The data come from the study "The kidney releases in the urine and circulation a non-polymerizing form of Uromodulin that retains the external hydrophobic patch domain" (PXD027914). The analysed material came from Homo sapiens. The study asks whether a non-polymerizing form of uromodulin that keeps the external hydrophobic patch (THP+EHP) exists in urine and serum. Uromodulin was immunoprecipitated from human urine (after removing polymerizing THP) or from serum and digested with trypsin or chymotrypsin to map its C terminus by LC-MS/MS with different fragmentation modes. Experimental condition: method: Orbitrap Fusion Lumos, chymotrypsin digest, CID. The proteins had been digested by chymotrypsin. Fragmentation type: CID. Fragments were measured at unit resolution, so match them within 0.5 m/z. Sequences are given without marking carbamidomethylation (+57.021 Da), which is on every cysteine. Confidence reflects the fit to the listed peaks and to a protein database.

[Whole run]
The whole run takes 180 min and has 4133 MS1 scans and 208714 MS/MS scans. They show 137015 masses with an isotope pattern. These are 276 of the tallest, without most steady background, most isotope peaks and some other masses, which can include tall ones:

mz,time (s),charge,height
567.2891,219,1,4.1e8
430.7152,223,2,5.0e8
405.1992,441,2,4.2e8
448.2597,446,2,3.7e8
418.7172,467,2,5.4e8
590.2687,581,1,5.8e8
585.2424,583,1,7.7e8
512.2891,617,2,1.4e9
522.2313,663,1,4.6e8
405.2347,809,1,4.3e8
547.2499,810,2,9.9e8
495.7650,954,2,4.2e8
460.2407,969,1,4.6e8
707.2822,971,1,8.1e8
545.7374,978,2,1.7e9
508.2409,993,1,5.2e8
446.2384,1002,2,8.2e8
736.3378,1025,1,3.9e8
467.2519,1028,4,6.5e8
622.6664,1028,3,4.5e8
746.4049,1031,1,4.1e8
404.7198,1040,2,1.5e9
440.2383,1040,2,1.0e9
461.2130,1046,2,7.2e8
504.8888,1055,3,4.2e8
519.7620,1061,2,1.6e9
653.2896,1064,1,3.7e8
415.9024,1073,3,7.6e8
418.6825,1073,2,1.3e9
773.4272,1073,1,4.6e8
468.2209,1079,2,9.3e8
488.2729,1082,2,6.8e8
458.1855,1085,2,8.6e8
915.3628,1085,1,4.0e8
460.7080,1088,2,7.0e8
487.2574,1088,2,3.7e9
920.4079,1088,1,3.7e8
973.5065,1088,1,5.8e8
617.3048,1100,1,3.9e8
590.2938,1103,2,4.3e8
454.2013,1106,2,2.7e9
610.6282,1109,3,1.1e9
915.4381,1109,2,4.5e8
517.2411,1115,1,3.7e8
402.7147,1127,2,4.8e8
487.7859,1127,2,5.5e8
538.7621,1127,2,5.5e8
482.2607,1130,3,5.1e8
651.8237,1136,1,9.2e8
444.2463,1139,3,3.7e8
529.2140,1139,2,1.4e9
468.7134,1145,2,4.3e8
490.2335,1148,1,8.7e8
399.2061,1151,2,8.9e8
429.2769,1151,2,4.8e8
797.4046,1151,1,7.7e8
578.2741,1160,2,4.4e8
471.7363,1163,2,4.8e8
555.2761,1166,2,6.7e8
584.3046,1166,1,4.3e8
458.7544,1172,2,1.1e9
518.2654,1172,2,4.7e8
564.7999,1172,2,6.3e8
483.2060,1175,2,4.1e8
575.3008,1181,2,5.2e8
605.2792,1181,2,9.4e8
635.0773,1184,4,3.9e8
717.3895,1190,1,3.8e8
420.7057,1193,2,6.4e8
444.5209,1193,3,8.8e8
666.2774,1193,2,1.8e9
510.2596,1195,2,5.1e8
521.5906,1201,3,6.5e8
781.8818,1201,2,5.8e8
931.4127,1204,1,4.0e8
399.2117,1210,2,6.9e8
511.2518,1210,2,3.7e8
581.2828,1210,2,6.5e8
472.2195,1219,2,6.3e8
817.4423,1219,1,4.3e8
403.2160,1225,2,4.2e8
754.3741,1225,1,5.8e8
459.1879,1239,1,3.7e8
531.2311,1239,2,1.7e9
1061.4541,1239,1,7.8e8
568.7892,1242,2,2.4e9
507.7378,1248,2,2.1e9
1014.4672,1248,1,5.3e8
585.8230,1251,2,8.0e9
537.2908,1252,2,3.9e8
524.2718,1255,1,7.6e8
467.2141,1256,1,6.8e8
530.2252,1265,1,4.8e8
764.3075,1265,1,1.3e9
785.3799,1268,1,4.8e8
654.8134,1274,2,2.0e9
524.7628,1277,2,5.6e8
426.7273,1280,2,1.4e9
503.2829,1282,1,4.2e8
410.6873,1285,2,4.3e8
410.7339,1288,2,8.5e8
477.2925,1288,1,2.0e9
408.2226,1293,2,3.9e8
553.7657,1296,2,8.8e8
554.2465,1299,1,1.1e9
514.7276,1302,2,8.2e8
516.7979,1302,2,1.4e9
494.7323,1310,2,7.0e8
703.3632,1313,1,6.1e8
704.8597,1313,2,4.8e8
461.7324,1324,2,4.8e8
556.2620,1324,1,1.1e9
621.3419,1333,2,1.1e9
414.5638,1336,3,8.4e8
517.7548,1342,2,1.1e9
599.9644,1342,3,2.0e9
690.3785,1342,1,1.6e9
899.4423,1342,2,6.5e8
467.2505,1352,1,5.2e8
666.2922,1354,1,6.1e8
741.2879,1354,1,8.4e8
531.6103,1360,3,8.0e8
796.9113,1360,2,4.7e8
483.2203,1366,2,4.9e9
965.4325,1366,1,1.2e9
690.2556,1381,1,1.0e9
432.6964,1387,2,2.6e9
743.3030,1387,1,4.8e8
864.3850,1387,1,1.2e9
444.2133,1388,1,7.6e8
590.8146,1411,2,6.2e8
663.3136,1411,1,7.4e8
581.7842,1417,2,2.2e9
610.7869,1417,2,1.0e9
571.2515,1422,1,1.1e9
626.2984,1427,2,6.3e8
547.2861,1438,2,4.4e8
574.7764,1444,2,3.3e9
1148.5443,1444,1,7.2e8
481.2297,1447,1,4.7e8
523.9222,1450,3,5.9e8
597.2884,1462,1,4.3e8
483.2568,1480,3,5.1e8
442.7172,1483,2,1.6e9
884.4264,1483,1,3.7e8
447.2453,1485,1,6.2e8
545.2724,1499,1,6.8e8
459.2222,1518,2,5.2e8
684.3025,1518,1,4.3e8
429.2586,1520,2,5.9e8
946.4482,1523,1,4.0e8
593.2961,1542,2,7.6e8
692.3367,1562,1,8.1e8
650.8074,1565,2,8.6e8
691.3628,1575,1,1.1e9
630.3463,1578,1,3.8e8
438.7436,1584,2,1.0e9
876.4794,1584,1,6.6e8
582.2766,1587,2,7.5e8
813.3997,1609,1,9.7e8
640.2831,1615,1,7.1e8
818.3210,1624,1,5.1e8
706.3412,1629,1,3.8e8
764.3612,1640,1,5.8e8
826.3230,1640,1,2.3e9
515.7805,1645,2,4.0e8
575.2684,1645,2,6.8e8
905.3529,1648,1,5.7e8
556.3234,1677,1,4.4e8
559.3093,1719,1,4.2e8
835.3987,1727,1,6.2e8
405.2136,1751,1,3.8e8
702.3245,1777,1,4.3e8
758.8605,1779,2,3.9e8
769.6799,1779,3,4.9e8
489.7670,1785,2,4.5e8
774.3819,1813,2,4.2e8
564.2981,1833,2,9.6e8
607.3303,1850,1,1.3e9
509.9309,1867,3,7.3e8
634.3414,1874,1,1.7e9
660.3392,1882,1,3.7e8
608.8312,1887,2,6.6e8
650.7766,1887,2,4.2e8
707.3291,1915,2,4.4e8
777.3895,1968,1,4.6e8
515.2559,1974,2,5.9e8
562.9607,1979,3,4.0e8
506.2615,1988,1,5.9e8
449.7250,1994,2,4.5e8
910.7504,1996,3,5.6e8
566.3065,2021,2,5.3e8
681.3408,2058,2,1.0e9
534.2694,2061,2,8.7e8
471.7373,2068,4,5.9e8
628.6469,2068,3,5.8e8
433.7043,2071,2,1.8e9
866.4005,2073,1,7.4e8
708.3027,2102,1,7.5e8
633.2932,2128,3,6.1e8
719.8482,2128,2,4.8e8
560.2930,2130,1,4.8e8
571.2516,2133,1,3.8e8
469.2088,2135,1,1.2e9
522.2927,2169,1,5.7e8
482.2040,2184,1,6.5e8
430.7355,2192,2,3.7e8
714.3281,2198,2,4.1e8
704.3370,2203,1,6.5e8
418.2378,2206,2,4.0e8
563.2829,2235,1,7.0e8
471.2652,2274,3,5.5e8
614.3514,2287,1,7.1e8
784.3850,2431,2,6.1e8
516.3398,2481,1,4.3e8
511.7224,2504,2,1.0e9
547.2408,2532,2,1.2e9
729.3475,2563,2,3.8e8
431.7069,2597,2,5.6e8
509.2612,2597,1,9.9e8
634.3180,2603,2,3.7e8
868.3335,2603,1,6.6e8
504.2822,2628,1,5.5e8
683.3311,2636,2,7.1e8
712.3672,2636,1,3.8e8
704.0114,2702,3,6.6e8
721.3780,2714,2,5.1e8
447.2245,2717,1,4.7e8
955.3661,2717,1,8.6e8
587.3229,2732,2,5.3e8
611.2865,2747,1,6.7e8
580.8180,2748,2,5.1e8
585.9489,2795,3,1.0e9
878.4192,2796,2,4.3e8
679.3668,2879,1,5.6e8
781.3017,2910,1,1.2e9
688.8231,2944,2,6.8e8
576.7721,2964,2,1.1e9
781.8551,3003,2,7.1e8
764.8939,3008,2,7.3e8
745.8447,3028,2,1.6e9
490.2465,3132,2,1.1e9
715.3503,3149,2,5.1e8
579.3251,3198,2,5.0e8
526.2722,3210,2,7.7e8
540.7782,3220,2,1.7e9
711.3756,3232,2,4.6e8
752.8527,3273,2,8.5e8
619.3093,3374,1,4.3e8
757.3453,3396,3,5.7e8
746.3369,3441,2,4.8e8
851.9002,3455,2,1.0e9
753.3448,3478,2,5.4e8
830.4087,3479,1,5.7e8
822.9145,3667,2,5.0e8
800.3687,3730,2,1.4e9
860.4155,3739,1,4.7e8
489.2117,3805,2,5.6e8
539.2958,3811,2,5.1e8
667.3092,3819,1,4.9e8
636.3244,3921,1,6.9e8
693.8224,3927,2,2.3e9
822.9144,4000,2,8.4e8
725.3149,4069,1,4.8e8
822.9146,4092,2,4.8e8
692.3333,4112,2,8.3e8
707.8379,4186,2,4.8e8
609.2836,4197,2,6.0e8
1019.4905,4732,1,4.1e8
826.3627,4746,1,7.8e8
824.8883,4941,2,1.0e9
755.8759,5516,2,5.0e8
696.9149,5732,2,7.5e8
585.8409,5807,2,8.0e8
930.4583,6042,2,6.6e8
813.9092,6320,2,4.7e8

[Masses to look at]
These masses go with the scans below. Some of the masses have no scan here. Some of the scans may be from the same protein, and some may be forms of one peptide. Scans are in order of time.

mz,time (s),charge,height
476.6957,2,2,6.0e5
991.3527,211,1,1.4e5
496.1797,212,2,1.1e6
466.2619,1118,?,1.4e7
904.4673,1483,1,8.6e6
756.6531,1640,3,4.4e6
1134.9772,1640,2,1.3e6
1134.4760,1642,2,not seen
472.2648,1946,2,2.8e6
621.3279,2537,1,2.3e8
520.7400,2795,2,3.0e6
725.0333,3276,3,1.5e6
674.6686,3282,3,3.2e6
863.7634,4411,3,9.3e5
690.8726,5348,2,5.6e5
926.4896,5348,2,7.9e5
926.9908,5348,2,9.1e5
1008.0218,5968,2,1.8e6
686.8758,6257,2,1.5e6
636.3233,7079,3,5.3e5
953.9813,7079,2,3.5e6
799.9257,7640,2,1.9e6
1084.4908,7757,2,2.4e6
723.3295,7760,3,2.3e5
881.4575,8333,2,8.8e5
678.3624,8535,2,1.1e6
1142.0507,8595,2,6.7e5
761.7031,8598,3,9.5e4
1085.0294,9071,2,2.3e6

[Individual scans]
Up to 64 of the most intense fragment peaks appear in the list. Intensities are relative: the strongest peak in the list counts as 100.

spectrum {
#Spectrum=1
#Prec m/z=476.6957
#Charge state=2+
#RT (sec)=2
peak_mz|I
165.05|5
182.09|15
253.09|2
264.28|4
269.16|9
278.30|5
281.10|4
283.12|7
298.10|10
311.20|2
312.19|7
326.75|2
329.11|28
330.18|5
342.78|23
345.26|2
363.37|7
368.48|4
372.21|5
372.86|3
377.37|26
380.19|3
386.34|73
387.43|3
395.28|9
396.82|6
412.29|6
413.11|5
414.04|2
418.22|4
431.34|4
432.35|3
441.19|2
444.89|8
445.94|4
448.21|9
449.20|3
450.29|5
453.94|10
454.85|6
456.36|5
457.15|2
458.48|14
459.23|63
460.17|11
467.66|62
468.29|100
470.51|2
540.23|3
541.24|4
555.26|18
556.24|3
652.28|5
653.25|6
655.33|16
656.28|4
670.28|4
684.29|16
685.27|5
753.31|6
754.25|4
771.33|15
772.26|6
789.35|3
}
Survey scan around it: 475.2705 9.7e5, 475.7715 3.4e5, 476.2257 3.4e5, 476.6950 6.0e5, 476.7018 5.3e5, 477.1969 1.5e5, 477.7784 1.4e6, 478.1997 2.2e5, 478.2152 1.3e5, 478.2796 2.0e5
Fragment annotation:
ion	m/z
y1	182.09
y2	283.12
y3	412.29
y4	540.23
y5	655.33
b2	298.10
b4	541.24
b5	670.28
b6	771.33
b6++	386.34
b5-H2O	652.28
b5-NH3	653.25
b6-H2O	753.31
precursor-H2O++	467.66
y5 iso1	656.28
b6 iso1	772.26
Interpretation: CHDKETY
Estimated probability: 98%
Close rivals: none close
From: Integral membrane protein 2B (ITM2B, Q9Y287)

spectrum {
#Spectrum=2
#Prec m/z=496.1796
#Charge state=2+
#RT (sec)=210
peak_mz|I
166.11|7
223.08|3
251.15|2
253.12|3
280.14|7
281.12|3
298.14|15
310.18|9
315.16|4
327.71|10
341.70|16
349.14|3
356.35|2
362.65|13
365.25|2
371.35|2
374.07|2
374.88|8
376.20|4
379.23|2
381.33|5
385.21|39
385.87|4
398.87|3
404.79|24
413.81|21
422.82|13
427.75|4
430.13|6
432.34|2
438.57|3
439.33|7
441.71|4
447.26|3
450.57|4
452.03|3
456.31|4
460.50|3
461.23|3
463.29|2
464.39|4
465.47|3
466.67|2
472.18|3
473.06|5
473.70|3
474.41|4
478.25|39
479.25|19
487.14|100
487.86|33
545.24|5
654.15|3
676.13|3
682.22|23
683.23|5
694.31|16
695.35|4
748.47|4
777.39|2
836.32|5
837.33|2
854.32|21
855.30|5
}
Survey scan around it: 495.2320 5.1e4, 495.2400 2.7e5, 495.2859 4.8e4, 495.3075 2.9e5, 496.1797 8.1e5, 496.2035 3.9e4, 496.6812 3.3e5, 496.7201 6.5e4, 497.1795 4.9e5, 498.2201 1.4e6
Fragment annotation:
ion	m/z
y1	166.11
y2	223.08
y3	310.18
y4	447.26
y6	694.31
y7	854.32
b2	298.14
b3	385.21
b4	545.24
b5	682.22
b5++	341.70
b7++	413.81
y7-H2O	836.32
b2-H2O	280.14
b7-H2O++	404.79
precursor-H2O++	487.14
b5 iso1	683.23
y6 iso1	695.35
y7-H2O iso1	837.33
y7 iso1	855.30
Interpretation: HCSCHSGF
Estimated probability: 99%
Close rivals: none close
From: Growth arrest-specific protein 6 (GAS6, Q14393)

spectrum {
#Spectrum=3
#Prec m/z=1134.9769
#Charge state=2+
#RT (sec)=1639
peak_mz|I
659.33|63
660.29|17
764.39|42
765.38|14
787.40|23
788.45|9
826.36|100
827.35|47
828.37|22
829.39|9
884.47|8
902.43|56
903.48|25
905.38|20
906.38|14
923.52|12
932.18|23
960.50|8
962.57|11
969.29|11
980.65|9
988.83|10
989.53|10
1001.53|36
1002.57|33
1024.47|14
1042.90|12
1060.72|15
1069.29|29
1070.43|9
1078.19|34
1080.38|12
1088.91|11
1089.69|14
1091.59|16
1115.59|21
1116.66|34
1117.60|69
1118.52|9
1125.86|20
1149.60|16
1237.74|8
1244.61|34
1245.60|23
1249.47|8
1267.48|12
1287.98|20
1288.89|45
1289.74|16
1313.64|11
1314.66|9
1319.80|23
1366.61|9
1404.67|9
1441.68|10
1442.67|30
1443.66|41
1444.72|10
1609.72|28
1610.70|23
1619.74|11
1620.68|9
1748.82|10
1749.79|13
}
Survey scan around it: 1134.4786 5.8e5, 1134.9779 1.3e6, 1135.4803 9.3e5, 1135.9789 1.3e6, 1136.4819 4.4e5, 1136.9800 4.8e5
Fragment annotation:
ion	m/z
y9	1024.47
y11	1267.48
y12	1366.61
y14	1609.72
b6	659.33
b7	787.40
b8	902.43
b9	1001.53
b10	1115.59
b11	1244.61
b12	1404.67
b14	1619.74
b15	1748.82
y11-H2O	1249.47
b8-H2O	884.47
b6 iso1	660.29
b7 iso1	788.45
b8 iso1	903.48
b11 iso1	1245.60
y14 iso1	1610.70
b14 iso1	1620.68
Interpretation: GGRLCDKDVNECSQENGGCL isolated at M+1
Estimated probability: 99%
Close rivals: none close
From: Growth arrest-specific protein 6 (GAS6, Q14393)

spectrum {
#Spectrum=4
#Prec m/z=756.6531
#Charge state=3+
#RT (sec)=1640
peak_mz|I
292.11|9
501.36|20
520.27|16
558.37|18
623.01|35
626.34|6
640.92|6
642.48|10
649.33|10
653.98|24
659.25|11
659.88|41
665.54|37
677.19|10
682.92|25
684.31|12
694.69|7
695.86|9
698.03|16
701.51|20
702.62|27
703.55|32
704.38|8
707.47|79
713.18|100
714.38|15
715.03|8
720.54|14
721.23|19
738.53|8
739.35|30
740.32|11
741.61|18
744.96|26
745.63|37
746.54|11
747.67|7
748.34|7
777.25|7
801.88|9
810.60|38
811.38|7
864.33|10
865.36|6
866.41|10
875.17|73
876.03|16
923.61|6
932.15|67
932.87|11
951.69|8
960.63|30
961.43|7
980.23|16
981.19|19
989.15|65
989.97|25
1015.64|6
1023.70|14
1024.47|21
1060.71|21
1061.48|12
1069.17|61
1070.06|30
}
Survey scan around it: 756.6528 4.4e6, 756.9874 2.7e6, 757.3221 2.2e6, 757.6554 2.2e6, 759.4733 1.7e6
Fragment annotation:
ion	m/z
y2	292.11
y5	520.27
y6	649.33
y7	777.25
y8	864.33
y9	1024.47
b6	659.25
b9++	501.36
b10++	558.37
b11++	623.01
b14++	810.60
b15++	875.17
b16++	932.15
b17++	960.63
b17+++	640.92
b18++	989.15
b18+++	659.88
b19++	1069.17
b19+++	713.18
y8 iso1	865.36
Interpretation: GGRLCDKDVNECSQENGGCL
Estimated probability: 99%
Close rivals: none close
From: Growth arrest-specific protein 6 (GAS6, Q14393)

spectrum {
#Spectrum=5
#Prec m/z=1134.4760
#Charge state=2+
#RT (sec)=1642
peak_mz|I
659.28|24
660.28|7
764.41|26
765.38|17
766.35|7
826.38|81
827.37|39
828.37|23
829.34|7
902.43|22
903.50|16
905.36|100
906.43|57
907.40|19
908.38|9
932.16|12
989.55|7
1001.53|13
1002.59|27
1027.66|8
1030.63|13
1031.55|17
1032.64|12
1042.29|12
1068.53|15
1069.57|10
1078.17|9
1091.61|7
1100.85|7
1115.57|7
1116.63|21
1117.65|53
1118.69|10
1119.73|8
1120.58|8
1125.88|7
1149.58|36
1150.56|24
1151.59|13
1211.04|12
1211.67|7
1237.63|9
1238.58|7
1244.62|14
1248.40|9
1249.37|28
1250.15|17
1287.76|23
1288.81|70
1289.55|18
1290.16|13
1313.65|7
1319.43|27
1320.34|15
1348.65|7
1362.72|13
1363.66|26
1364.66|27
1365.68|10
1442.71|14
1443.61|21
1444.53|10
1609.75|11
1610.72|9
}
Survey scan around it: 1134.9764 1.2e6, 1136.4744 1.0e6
Fragment annotation:
ion	m/z
y14	1609.75
b6	659.28
b8	902.43
b9	1001.53
b10	1115.57
b11	1244.62
y11-H2O	1249.37
y12-H2O	1348.65
b6 iso1	660.28
b8 iso1	903.50
y14 iso1	1610.72
Interpretation: GGRLCDKDVNECSQENGGCL
Estimated probability: 90%
Close rivals: none close
From: Growth arrest-specific protein 6 (GAS6, Q14393)

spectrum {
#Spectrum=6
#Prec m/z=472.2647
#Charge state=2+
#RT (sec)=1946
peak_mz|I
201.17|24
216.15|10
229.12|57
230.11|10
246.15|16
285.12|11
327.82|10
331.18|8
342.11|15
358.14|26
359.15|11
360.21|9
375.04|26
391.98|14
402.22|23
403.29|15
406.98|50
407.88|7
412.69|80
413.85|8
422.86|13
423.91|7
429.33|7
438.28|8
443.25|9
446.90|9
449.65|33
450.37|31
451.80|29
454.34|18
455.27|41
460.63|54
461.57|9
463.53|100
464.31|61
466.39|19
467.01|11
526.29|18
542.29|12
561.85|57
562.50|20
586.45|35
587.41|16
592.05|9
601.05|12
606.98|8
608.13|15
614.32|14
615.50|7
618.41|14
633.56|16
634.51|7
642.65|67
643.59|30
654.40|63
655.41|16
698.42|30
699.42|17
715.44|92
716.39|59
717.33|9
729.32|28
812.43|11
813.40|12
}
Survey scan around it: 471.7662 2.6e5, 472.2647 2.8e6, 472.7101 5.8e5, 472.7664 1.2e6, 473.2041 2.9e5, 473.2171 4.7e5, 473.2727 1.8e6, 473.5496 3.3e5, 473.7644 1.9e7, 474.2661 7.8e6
Fragment annotation:
ion	m/z
y2	246.15
y3	402.22
y5	586.45
y6	715.44
y7++	422.86
b2	229.12
b3	358.14
b5	542.29
b6	698.42
b7	812.43
a2	201.17
precursor-H2O++	463.53
y5 iso1	587.41
b6 iso1	699.42
Interpretation: VEELARNL
Estimated probability: 99%
Close rivals: none close
From: Growth arrest-specific protein 6 (GAS6, Q14393)

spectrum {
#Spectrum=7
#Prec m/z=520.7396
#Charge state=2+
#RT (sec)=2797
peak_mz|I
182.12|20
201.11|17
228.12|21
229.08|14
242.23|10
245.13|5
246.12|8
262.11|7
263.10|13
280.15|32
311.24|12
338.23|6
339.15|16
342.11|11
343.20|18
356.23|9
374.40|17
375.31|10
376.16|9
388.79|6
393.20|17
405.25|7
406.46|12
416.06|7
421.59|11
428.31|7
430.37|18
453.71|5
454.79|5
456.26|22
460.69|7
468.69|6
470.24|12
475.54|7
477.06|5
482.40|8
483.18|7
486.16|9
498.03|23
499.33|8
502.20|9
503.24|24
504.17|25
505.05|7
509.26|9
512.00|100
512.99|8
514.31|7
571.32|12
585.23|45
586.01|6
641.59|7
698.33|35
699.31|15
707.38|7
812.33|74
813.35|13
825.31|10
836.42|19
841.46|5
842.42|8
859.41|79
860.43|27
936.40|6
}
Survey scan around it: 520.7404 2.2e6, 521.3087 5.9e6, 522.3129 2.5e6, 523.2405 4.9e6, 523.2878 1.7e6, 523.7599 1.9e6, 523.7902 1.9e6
Fragment annotation:
ion	m/z
y1	182.12
y2	342.11
y3	470.24
y4	585.23
y5	698.33
y6	812.33
b2	229.08
b3	343.20
b4	456.26
b5	571.32
b7	859.41
b7++	430.37
b7-H2O	841.46
b7-NH3	842.42
a2	201.11
a4	428.31
precursor-H2O++	512.00
y6 iso1	813.35
b7 iso1	860.43
Interpretation: DLNLDKCY
Estimated probability: 99%
Close rivals: none close
From: Integral membrane protein 2B (ITM2B, Q9Y287)

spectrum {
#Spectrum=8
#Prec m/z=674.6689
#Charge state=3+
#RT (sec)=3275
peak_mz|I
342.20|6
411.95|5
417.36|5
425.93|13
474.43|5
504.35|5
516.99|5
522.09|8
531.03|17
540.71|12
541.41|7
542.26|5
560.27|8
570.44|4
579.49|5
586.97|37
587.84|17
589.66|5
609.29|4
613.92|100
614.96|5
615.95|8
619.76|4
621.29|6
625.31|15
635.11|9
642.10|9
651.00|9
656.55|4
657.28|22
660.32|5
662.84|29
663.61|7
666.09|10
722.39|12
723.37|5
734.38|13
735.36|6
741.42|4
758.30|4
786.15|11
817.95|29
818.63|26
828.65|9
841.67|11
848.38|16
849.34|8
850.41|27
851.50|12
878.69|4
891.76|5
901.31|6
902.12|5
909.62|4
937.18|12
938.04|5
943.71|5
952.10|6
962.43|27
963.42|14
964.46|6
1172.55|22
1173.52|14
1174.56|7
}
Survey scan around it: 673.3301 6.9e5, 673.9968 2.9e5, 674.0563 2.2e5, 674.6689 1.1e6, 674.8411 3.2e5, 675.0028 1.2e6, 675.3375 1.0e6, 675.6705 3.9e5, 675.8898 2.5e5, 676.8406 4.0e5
Fragment annotation:
ion	m/z
y7	848.38
y8	962.43
y10	1172.55
y10++	586.97
y11++	651.00
y15++	878.69
b6	722.39
b7	850.41
b7++	425.93
b8++	474.43
b9++	531.03
b14++	828.65
b16++	937.18
b16+++	625.31
y6-NH3	734.38
b6 iso1	723.37
y6-NH3 iso1	735.36
y7 iso1	849.34
b7 iso1	851.50
y8 iso1	963.42
y10 iso1	1173.52
Interpretation: HEKDLVQPINPRLDGCM
Estimated probability: 99%
Close rivals: none close
From: Growth arrest-specific protein 6 (GAS6, Q14393)

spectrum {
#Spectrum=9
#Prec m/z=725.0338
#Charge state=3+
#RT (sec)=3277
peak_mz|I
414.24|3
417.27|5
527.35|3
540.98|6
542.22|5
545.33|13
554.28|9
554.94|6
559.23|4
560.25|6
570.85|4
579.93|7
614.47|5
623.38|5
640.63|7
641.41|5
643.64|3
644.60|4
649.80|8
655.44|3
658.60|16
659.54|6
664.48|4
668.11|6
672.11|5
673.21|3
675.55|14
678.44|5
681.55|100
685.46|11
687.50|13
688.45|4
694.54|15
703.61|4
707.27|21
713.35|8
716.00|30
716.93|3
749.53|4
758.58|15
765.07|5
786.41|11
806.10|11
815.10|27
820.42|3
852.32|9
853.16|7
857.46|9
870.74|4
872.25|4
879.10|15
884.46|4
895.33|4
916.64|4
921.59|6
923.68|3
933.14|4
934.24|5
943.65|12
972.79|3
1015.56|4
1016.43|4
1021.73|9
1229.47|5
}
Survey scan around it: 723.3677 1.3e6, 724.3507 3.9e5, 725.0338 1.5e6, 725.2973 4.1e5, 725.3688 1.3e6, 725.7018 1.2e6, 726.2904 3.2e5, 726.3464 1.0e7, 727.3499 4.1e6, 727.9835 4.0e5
Fragment annotation:
ion	m/z
y3	417.27
y4	545.33
y6	786.41
y7	857.46
y9	1015.56
b11++	579.93
b12++	623.38
b14++	694.54
b16++	815.10
b17++	879.10
b18++	943.65
b19++	1021.73
b19+++	681.55
y4-H2O	527.35
b13-H2O++	649.80
b14-H2O++	685.46
b16-H2O++	806.10
y5 or b13++	658.60
y14++ or b15++	758.58
Interpretation: EVDGTRGQSEVSAAQLQERL
Estimated probability: 99%
Close rivals: none close
From: Growth arrest-specific protein 6 (GAS6, Q14393)

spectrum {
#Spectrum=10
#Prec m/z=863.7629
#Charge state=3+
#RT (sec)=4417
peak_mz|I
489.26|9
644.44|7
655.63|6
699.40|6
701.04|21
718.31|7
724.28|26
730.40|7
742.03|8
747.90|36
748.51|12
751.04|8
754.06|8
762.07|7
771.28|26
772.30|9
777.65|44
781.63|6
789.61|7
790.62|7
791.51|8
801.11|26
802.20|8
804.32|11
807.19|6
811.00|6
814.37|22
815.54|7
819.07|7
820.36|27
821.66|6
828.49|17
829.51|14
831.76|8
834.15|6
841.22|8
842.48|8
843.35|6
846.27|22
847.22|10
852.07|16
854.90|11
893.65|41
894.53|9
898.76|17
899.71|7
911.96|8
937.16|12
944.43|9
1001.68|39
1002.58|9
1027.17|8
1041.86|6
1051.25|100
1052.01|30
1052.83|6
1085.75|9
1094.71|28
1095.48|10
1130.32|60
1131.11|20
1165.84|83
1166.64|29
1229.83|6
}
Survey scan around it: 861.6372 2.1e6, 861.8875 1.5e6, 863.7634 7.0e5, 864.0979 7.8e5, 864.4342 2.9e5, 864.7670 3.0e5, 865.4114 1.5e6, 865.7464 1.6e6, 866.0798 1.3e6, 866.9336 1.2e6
Fragment annotation:
ion	m/z
y5	489.26
y8	804.32
b15++	801.11
b17++	893.65
b18++	937.16
b19++	1001.68
b20++	1051.25
b21++	1094.71
b22++	1130.32
b23++	1165.84
b23+++	777.65
b24++	1229.83
y7-H2O	699.40
b21-H2O++	1085.75
y14-H2O++ or b20+++	701.04
b24+++ or b16-H2O++	820.36
Interpretation: SLRDGEATLEVDGTRGQSEVSAAQL
Estimated probability: 90%
Close rivals: none close
From: Growth arrest-specific protein 6 (GAS6, Q14393)

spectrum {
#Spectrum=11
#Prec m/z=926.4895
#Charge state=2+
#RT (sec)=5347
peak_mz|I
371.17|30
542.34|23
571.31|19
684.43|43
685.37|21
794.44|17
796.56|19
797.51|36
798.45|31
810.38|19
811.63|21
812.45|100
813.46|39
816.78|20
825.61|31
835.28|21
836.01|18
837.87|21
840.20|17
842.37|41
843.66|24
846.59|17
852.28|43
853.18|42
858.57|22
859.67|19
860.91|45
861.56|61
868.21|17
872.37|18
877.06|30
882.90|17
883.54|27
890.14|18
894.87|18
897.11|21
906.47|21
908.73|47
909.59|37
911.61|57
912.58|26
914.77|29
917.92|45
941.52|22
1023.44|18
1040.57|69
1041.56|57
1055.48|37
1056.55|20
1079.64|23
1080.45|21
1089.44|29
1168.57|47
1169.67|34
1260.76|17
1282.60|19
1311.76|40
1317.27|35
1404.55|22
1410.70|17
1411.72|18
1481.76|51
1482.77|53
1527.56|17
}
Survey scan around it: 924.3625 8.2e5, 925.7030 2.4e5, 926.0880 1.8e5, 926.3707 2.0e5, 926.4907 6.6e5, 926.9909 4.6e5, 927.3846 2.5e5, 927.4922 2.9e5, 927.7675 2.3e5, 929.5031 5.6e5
Fragment annotation:
ion	m/z
y4	371.17
y9	812.45
y10	941.52
y11	1055.48
y12	1168.57
b5	571.31
b6	684.43
b7	797.51
b8	911.61
b9	1040.57
b13	1410.70
b14	1481.76
b16++	825.61
y9-H2O	794.44
a8	883.54
b17++ or y17-H2O++	860.91
b6 iso1	685.37
y9 iso1	813.46
b8 iso1	912.58
b9 iso1	1041.56
y11 iso1	1056.55
y12 iso1	1169.67
b13 iso1	1411.72
b14 iso1	1482.77
Interpretation: IKDDVILNEPSADAPAAL
Estimated probability: 99%
Close rivals: none close
From: Integral membrane protein 2B (ITM2B, Q9Y287)

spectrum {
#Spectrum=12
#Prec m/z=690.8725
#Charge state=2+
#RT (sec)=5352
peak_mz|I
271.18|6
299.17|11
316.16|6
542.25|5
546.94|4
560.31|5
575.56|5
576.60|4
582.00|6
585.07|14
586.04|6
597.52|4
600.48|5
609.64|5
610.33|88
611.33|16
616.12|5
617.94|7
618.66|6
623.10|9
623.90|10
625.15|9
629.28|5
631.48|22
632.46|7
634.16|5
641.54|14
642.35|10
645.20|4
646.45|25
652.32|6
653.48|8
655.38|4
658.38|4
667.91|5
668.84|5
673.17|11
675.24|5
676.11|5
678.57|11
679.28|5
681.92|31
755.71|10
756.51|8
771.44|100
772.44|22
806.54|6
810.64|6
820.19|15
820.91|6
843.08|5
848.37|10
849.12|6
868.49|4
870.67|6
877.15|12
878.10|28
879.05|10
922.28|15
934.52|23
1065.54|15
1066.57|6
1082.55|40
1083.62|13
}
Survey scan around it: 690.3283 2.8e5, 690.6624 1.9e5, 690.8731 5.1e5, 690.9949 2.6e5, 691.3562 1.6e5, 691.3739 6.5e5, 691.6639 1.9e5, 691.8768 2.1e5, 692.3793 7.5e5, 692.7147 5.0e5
Fragment annotation:
ion	m/z
y3	316.16
y8	771.44
y11	1082.55
b4	299.17
b7	610.33
b9	806.54
b12	1065.54
a4	271.18
precursor-H2O++	681.92
b7 iso1	611.33
y8 iso1	772.44
b12 iso1	1066.57
y11 iso1	1083.62
Interpretation: AGGLPDVPVTSAPVT
Estimated probability: 90%
Close rivals: none close
From: Growth arrest-specific protein 6 (GAS6, Q14393)

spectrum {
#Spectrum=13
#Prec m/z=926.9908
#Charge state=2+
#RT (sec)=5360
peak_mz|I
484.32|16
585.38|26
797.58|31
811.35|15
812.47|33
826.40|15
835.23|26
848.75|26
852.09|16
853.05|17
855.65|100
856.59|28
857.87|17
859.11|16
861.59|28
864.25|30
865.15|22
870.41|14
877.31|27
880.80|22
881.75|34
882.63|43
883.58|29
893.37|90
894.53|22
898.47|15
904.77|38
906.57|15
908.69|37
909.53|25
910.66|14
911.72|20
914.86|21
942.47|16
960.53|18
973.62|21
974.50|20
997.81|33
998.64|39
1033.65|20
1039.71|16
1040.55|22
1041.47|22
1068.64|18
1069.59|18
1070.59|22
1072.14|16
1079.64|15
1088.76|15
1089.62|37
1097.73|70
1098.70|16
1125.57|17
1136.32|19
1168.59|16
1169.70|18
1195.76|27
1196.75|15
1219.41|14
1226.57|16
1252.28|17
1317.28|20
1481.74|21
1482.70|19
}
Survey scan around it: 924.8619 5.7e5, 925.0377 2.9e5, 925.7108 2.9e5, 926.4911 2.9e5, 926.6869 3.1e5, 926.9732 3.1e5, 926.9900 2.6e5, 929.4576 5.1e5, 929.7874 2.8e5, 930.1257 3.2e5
Fragment annotation:
ion	m/z
y9	812.47
y12	1168.59
b7	797.58
b8	911.72
b9	1040.55
b14	1481.74
b14 iso1	1482.70
Interpretation: IKDDVILNEPSADAPAAL isolated at M+1
Estimated probability: 30%
Close rivals: another sequence or form (70%)
From: Integral membrane protein 2B (ITM2B, Q9Y287), if the peptide is right

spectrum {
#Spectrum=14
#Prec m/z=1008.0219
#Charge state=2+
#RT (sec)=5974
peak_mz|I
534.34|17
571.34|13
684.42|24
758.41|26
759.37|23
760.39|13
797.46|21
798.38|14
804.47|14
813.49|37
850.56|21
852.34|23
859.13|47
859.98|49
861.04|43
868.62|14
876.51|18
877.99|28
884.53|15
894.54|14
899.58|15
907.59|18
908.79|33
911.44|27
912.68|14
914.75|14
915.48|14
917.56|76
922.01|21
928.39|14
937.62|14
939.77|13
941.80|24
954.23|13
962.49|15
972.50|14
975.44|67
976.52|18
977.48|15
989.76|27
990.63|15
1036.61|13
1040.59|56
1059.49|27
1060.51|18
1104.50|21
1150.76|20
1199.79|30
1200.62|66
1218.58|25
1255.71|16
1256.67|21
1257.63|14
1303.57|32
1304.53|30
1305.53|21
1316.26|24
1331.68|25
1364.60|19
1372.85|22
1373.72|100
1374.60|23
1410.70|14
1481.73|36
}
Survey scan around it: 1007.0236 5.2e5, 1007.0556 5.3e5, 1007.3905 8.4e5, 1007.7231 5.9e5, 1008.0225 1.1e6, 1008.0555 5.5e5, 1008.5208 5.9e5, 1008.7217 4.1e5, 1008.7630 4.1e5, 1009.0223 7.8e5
Against scan 11, this peptide measures about 163.06 Da heavier. Shared peaks include that scan's b5, b6, b7, b8, b9, b13 and b14. Shifted by that mass: scan 11's y4 to 534.34 (y5 here), y9 to 975.44 (y10 here), y10 to 1104.50 (y11 here), y11 to 1218.58 (y12 here), y12 to 1331.68 (y13 here).
Fragment annotation:
ion	m/z
y5	534.34
y10	975.44
y11	1104.50
y12	1218.58
y13	1331.68
b5	571.34
b6	684.42
b7	797.46
b8	911.44
b9	1040.59
b13	1410.70
b14	1481.73
b18++	917.56
b8-NH3	894.54
b7 iso1	798.38
y10 iso1	976.52
Interpretation: IKDDVILNEPSADAPAALY
Estimated probability: 99%
Close rivals: none close
From: Integral membrane protein 2B (ITM2B, Q9Y287)

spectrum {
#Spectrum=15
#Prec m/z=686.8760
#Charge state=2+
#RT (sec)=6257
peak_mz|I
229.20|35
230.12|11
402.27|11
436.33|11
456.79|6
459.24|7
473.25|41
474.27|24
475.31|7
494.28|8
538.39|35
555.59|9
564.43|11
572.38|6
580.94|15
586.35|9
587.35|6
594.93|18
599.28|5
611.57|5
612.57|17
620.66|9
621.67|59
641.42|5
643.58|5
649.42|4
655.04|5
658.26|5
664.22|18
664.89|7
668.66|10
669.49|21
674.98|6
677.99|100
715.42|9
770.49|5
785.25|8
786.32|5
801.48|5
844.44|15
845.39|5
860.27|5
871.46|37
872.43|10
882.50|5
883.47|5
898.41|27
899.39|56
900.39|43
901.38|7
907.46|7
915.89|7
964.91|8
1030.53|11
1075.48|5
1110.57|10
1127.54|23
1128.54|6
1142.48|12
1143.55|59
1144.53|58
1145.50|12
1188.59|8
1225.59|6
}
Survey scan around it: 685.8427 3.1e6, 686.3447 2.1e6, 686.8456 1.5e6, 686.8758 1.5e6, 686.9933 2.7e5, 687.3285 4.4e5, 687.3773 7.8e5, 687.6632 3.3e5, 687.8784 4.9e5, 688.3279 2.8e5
Against scan 6, the neutral mass is about 429.22 Da heavier. Shared peaks include scan 6's y3, y5 and y6. Moved by the same mass: scan 6's b2 to 658.26 (b6 here), b6 to 1127.54 (b10 here).
Fragment annotation:
ion	m/z
y3	402.27
y4	473.25
y5	586.35
y6	715.42
y7	844.44
y9	1030.53
y10	1143.55
y10++	572.38
b2	230.12
b6	658.26
b10	1127.54
b10++	564.43
b6-NH3	641.42
b8-H2O	882.50
b8-NH3	883.47
b10-NH3	1110.57
precursor-H2O++	677.99
y7 iso1	845.39
b10 iso1	1128.54
Interpretation: QTISVEELARNL
Estimated probability: 99%
Close rivals: none close
From: Growth arrest-specific protein 6 (GAS6, Q14393)

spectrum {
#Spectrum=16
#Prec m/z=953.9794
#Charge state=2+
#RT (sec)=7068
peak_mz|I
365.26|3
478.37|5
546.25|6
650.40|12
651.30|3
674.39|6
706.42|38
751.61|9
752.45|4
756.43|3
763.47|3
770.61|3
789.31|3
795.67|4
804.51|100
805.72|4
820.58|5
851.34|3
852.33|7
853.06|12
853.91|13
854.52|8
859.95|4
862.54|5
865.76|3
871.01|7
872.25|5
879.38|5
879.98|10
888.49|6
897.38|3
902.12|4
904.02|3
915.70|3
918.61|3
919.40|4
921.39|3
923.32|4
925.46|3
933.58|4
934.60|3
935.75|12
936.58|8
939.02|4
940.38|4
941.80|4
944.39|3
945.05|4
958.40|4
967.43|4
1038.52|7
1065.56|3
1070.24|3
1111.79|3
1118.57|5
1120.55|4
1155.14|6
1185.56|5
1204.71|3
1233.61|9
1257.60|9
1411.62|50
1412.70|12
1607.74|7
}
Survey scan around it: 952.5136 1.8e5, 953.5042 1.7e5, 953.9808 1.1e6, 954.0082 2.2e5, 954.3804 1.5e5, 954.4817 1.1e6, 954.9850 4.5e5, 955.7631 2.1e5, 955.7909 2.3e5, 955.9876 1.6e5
Fragment annotation:
ion	m/z
y6	650.40
y8	852.33
y9	967.43
y10	1038.52
y11	1185.56
y13	1411.62
y13++	706.42
y15	1607.74
y15++	804.51
y16++	853.91
y17++	897.38
b9	940.38
b12	1257.60
b5-H2O	478.37
precursor-H2O++	945.05
y6 iso1	651.30
y13 iso1	1412.70
Interpretation: ISVPVPEFADSDPANIVH
Estimated probability: 99%
Close rivals: none close
From: Integral membrane protein 2B (ITM2B, Q9Y287)

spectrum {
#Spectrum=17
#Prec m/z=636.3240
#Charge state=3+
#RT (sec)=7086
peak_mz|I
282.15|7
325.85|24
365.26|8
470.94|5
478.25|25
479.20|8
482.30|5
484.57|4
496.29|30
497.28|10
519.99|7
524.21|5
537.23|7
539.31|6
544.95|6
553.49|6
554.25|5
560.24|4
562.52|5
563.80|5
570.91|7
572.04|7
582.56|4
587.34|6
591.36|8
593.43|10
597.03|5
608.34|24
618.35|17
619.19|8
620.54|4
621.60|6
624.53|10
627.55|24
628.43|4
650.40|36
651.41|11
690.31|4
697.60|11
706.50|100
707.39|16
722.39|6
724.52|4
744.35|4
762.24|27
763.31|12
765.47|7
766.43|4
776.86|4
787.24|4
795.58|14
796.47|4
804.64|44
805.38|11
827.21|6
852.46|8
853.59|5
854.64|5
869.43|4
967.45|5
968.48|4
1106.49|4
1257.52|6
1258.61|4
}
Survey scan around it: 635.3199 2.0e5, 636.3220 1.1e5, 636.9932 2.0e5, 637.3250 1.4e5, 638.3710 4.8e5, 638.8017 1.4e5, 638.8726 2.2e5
Same neutral mass as scan 16, at another charge and at about the same time. Shared peaks include scan 16's b12, y6, y8, y9, y13++ and y15++.
Fragment annotation:
ion	m/z
y4	482.30
y5	553.49
y6	650.40
y6++	325.85
y7	765.47
y8	852.46
y9	967.45
y13++	706.50
y15++	804.64
b5	496.29
b7	722.39
b8	869.43
b9++	470.94
b12	1257.52
y13-H2O++	697.60
y15-H2O++	795.58
b3-H2O	282.15
b5-H2O	478.25
b6 or y11++	593.43
b5-H2O iso1	479.20
b5 iso1	497.28
y6 iso1	651.41
y7 iso1	766.43
y8 iso1	853.59
y9 iso1	968.48
b12 iso1	1258.61
Interpretation: ISVPVPEFADSDPANIVH
Estimated probability: 99%
Close rivals: none close
From: Integral membrane protein 2B (ITM2B, Q9Y287)

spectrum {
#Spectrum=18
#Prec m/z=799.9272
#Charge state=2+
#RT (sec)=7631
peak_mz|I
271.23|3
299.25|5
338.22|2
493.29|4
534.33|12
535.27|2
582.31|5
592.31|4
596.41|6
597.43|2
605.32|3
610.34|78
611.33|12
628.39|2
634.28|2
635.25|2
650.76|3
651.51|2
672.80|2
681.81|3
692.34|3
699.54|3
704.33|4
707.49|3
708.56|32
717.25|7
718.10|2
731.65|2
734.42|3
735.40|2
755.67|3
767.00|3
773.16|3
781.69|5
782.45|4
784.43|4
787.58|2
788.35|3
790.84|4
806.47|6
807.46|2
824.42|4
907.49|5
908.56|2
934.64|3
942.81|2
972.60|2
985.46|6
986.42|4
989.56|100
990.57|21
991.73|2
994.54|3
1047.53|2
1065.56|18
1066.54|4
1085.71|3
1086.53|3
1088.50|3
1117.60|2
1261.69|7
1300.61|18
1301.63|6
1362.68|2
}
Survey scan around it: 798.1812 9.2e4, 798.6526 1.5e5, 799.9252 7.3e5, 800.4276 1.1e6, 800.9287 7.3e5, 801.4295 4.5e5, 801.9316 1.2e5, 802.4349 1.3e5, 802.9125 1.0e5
Relative to scan 12, this peptide measures about 218.11 Da heavier. The peaks in common include scan 12's b4, b7, b9 and b12. Shifted by that mass: that scan's y3 to 534.33 (y5 here), y8 to 989.56 (y10 here), y11 to 1300.61 (y13 here).
Fragment annotation:
ion	m/z
y3	338.22
y5	534.33
y6	605.32
y7	692.34
y10	989.56
y13	1300.61
b4	299.25
b7	610.34
b8	707.49
b9	806.47
b10	907.49
b11	994.54
b12	1065.56
b14	1261.69
b15	1362.68
b6-H2O	493.29
b7-H2O	592.31
b12-H2O	1047.53
a4	271.23
a7	582.31
y5 iso1	535.27
b7 iso1	611.33
b9 iso1	807.46
b10 iso1	908.56
y10 iso1	990.57
b12 iso1	1066.54
y13 iso1	1301.63
Interpretation: AGGLPDVPVTSAPVTAF
Estimated probability: 99%
Close rivals: none close
From: Growth arrest-specific protein 6 (GAS6, Q14393)

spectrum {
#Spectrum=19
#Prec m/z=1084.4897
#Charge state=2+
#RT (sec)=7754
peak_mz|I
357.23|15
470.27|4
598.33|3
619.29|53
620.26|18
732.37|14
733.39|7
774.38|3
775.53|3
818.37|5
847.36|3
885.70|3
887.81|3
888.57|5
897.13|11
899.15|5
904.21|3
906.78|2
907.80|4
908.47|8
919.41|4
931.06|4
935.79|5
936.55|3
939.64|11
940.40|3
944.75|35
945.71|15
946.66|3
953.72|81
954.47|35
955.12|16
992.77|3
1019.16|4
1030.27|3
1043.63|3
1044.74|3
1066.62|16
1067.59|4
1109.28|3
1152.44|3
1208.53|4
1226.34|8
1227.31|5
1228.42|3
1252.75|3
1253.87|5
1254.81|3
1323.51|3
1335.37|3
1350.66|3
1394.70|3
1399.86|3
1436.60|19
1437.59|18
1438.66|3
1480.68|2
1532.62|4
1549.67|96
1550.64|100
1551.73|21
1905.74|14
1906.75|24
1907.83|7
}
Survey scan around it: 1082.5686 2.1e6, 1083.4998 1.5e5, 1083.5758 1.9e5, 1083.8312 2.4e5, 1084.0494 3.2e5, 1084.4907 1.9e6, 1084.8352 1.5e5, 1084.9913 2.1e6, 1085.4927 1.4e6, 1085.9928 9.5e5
Fragment annotation:
ion	m/z
y5	619.29
y6	732.37
y11	1350.66
b7	818.37
b8	919.41
b10	1208.53
b11	1323.51
b12	1436.60
b13	1549.67
b16	1905.74
b16++	953.72
b13-NH3	1532.62
y5 iso1	620.26
y6 iso1	733.39
b12 iso1	1437.59
b13 iso1	1550.64
Interpretation: KLSQDMDTCEDILPCVPF
Estimated probability: 90%
Close rivals: none close
From: Growth arrest-specific protein 6 (GAS6, Q14393)

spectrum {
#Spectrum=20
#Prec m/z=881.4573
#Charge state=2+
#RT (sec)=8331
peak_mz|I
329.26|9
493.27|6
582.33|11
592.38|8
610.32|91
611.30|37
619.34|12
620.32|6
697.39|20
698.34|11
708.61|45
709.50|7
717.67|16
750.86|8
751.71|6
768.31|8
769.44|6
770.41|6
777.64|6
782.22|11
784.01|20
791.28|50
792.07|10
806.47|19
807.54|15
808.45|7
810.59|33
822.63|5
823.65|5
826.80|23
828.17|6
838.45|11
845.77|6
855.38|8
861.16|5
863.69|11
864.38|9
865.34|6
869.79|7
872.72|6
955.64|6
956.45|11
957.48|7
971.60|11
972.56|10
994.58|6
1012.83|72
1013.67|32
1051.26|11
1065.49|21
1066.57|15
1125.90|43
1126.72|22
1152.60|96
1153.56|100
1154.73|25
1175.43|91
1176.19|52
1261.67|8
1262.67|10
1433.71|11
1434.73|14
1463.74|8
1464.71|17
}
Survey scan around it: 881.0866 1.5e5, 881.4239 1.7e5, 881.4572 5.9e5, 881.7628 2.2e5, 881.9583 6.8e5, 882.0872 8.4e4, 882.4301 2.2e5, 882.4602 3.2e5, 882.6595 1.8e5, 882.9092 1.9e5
Compared with scan 18, the neutral mass is about 163.06 Da heavier. The peaks in common include that scan's b7, b9, b11, b12 and b14. Shifted by that mass: scan 18's y5 to 697.39 (y6 here), y6 to 768.31 (y7 here), y7 to 855.38 (y8 here), y10 to 1152.60 (y11 here), y13 to 1463.74 (y14 here).
Fragment annotation:
ion	m/z
y2	329.26
y6	697.39
y7	768.31
y8	855.38
y9	956.45
y11	1152.60
y14	1463.74
b7	610.32
b9	806.47
b11	994.58
b12	1065.49
b14	1261.67
b16	1433.71
y8-NH3	838.45
b6-H2O	493.27
b7-H2O	592.38
a7 or y5-H2O	582.33
b7 iso1	611.30
y6 iso1	698.34
y9 iso1	957.48
b12 iso1	1066.57
Interpretation: AGGLPDVPVTSAPVTAFY
Estimated probability: 90%
Close rivals: none close
From: Growth arrest-specific protein 6 (GAS6, Q14393)

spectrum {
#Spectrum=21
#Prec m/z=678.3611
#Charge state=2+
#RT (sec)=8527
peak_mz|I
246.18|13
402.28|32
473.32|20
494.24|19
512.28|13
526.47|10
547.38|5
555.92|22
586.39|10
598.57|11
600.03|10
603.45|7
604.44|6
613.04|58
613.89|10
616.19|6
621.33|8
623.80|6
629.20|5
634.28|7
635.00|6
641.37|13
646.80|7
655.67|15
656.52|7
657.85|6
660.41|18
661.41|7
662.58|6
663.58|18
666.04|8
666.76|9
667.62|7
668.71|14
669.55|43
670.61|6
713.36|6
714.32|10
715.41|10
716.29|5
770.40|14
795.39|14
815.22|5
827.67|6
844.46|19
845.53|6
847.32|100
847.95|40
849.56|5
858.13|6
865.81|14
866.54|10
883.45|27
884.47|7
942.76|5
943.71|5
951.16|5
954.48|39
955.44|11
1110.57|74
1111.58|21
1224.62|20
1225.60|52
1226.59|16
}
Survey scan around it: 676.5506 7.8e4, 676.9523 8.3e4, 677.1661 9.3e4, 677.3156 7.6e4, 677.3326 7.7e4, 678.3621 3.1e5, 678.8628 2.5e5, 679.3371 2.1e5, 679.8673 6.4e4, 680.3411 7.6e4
Against scan 15, this peptide measures about 17.03 Da lighter. Recurring here: scan 15's y3, y4, y5, y6 and y7. Shifted by that mass, divided by the ion's charge: scan 15's b6 to 641.37, b10 to 1110.57, b10++ to 555.92.
Fragment annotation:
ion	m/z
y2	246.18
y3	402.28
y4	473.32
y5	586.39
y6	715.41
y7	844.46
b5	512.28
b6	641.37
b7	770.40
b8	883.45
b9	954.48
b10	1110.57
b10++	555.92
b11	1224.62
b11++	613.04
b5-H2O	494.24
precursor-H2O++	669.55
y6 iso1	716.29
y7 iso1	845.53
b8 iso1	884.47
b9 iso1	955.44
b10 iso1	1111.58
Interpretation: [-17.0265]-QTISVEELARNL
Estimated probability: 99%
Close rivals: none close
From: Growth arrest-specific protein 6 (GAS6, Q14393)

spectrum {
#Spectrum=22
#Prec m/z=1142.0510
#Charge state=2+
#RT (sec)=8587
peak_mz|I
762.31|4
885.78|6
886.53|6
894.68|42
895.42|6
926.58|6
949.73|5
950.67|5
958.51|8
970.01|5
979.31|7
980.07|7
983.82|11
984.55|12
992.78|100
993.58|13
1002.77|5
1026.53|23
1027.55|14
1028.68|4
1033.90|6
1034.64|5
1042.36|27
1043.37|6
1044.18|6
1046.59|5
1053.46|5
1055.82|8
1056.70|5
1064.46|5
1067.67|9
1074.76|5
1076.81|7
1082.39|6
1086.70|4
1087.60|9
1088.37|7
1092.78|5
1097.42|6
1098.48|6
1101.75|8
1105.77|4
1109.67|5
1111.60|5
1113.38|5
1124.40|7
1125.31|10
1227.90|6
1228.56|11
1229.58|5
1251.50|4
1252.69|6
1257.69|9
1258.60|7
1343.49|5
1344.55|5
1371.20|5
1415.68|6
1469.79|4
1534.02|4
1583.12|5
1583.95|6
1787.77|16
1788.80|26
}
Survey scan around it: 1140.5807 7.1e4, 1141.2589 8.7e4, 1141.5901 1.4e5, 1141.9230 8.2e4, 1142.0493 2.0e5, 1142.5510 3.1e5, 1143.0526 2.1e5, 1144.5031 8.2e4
Compared with scan 17, the neutral mass is about 376.14 Da heavier. The peaks in common include scan 17's b12. Shifted by that mass, divided by the ion's charge: scan 17's y6 to 1026.53 (y9 here), y8 to 1228.56 (y11 here), y13++ to 894.68 (y16++ here), y15++ to 992.78 (y18++ here).
Fragment annotation:
ion	m/z
y9	1026.53
y11	1228.56
y16	1787.77
y16++	894.68
y18++	992.78
y19++	1042.36
b12	1257.69
y9 iso1	1027.55
b12 iso1	1258.60
Interpretation: ISVPVPEFADSDPANIVHDFN
Estimated probability: 90%
Close rivals: none close
From: Integral membrane protein 2B (ITM2B, Q9Y287)

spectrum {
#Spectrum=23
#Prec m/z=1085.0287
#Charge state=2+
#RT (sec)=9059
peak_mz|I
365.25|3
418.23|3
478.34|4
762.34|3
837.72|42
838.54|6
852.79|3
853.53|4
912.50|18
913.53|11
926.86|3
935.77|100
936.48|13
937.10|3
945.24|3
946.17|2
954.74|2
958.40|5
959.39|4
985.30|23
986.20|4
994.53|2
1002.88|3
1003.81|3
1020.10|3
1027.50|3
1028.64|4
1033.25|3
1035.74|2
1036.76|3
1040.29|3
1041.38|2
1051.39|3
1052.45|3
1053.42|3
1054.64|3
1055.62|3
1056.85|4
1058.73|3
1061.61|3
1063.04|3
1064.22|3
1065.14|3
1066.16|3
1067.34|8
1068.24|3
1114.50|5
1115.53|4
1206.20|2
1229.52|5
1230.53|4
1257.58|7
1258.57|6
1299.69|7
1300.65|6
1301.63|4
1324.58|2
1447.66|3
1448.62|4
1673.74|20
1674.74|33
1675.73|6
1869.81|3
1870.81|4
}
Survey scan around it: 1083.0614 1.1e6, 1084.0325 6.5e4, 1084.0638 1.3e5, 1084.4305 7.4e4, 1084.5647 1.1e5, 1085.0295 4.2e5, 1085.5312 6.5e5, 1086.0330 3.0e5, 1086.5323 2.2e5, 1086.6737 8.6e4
Compared with scan 22, the neutral mass is about 114.04 Da lighter. The peaks in common include scan 22's b12. Moved by the same mass, divided by the ion's charge: scan 22's y11 to 1114.50 (y10 here), y16 to 1673.74 (y15 here), y16++ to 837.72 (y15++ here), y18++ to 935.77 (y17++ here), y19++ to 985.30 (y18++ here).
Fragment annotation:
ion	m/z
y3	418.23
y9	1027.50
y10	1114.50
y11	1229.52
y13	1447.66
y15	1673.74
y15++	837.72
y17	1869.81
y17++	935.77
y18++	985.30
y19++	1028.64
b12	1257.58
b5-H2O	478.34
y8 or a9	912.50
y10 iso1	1115.53
y11 iso1	1230.53
b12 iso1	1258.57
y13 iso1	1448.62
Interpretation: ISVPVPEFADSDPANIVHDF
Estimated probability: 99%
Close rivals: none close
From: Integral membrane protein 2B (ITM2B, Q9Y287)

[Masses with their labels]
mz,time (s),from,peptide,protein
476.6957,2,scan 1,CHDKETY,ITM2B
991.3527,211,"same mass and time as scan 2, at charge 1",HCSCHSGF,GAS6
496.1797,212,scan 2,HCSCHSGF,GAS6
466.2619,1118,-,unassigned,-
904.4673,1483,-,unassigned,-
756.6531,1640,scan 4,GGRLCDKDVNECSQENGGCL,GAS6
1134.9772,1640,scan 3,GGRLCDKDVNECSQENGGCL isolated at M+1,GAS6
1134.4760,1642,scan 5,GGRLCDKDVNECSQENGGCL,GAS6
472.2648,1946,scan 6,VEELARNL,GAS6
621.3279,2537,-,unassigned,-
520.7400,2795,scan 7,DLNLDKCY,ITM2B
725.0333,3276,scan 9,EVDGTRGQSEVSAAQLQERL,GAS6
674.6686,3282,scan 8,HEKDLVQPINPRLDGCM,GAS6
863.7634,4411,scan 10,SLRDGEATLEVDGTRGQSEVSAAQL,GAS6
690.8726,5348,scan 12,AGGLPDVPVTSAPVT,GAS6
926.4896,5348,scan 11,IKDDVILNEPSADAPAAL,ITM2B
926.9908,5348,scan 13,IKDDVILNEPSADAPAAL isolated at M+1 (only a guess),"ITM2B, if the peptide is right"
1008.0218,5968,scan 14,IKDDVILNEPSADAPAALY,ITM2B
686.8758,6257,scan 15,QTISVEELARNL,GAS6
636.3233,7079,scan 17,ISVPVPEFADSDPANIVH,ITM2B
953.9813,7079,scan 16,ISVPVPEFADSDPANIVH,ITM2B
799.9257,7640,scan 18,AGGLPDVPVTSAPVTAF,GAS6
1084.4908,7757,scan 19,KLSQDMDTCEDILPCVPF,GAS6
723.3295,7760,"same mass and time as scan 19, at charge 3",KLSQDMDTCEDILPCVPF,GAS6
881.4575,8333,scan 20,AGGLPDVPVTSAPVTAFY,GAS6
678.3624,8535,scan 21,[-17.0265]-QTISVEELARNL,GAS6
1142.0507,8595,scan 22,ISVPVPEFADSDPANIVHDFN,ITM2B
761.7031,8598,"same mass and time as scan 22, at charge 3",ISVPVPEFADSDPANIVHDFN,ITM2B
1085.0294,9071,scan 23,ISVPVPEFADSDPANIVHDF,ITM2B

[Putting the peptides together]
- Scans 1, 7, 11, 14, 16, 17, 22 and 23: 7 peptides of Integral membrane protein 2B (ITM2B, Q9Y287). These scans cover residues 94-112, 130-150, 158-165 and 223-229 of its 266 residues. Scan 13 may belong here too.
- Scans 2, 3, 4, 5, 6, 8, 9, 10, 12, 15, 18, 19, 20 and 21: 11 peptides of Growth arrest-specific protein 6 (GAS6, Q14393). These scans cover residues 149-168, 179-186, 269-286, 380-391, 429-445, 580-608 and 623-640 of its 678 residues.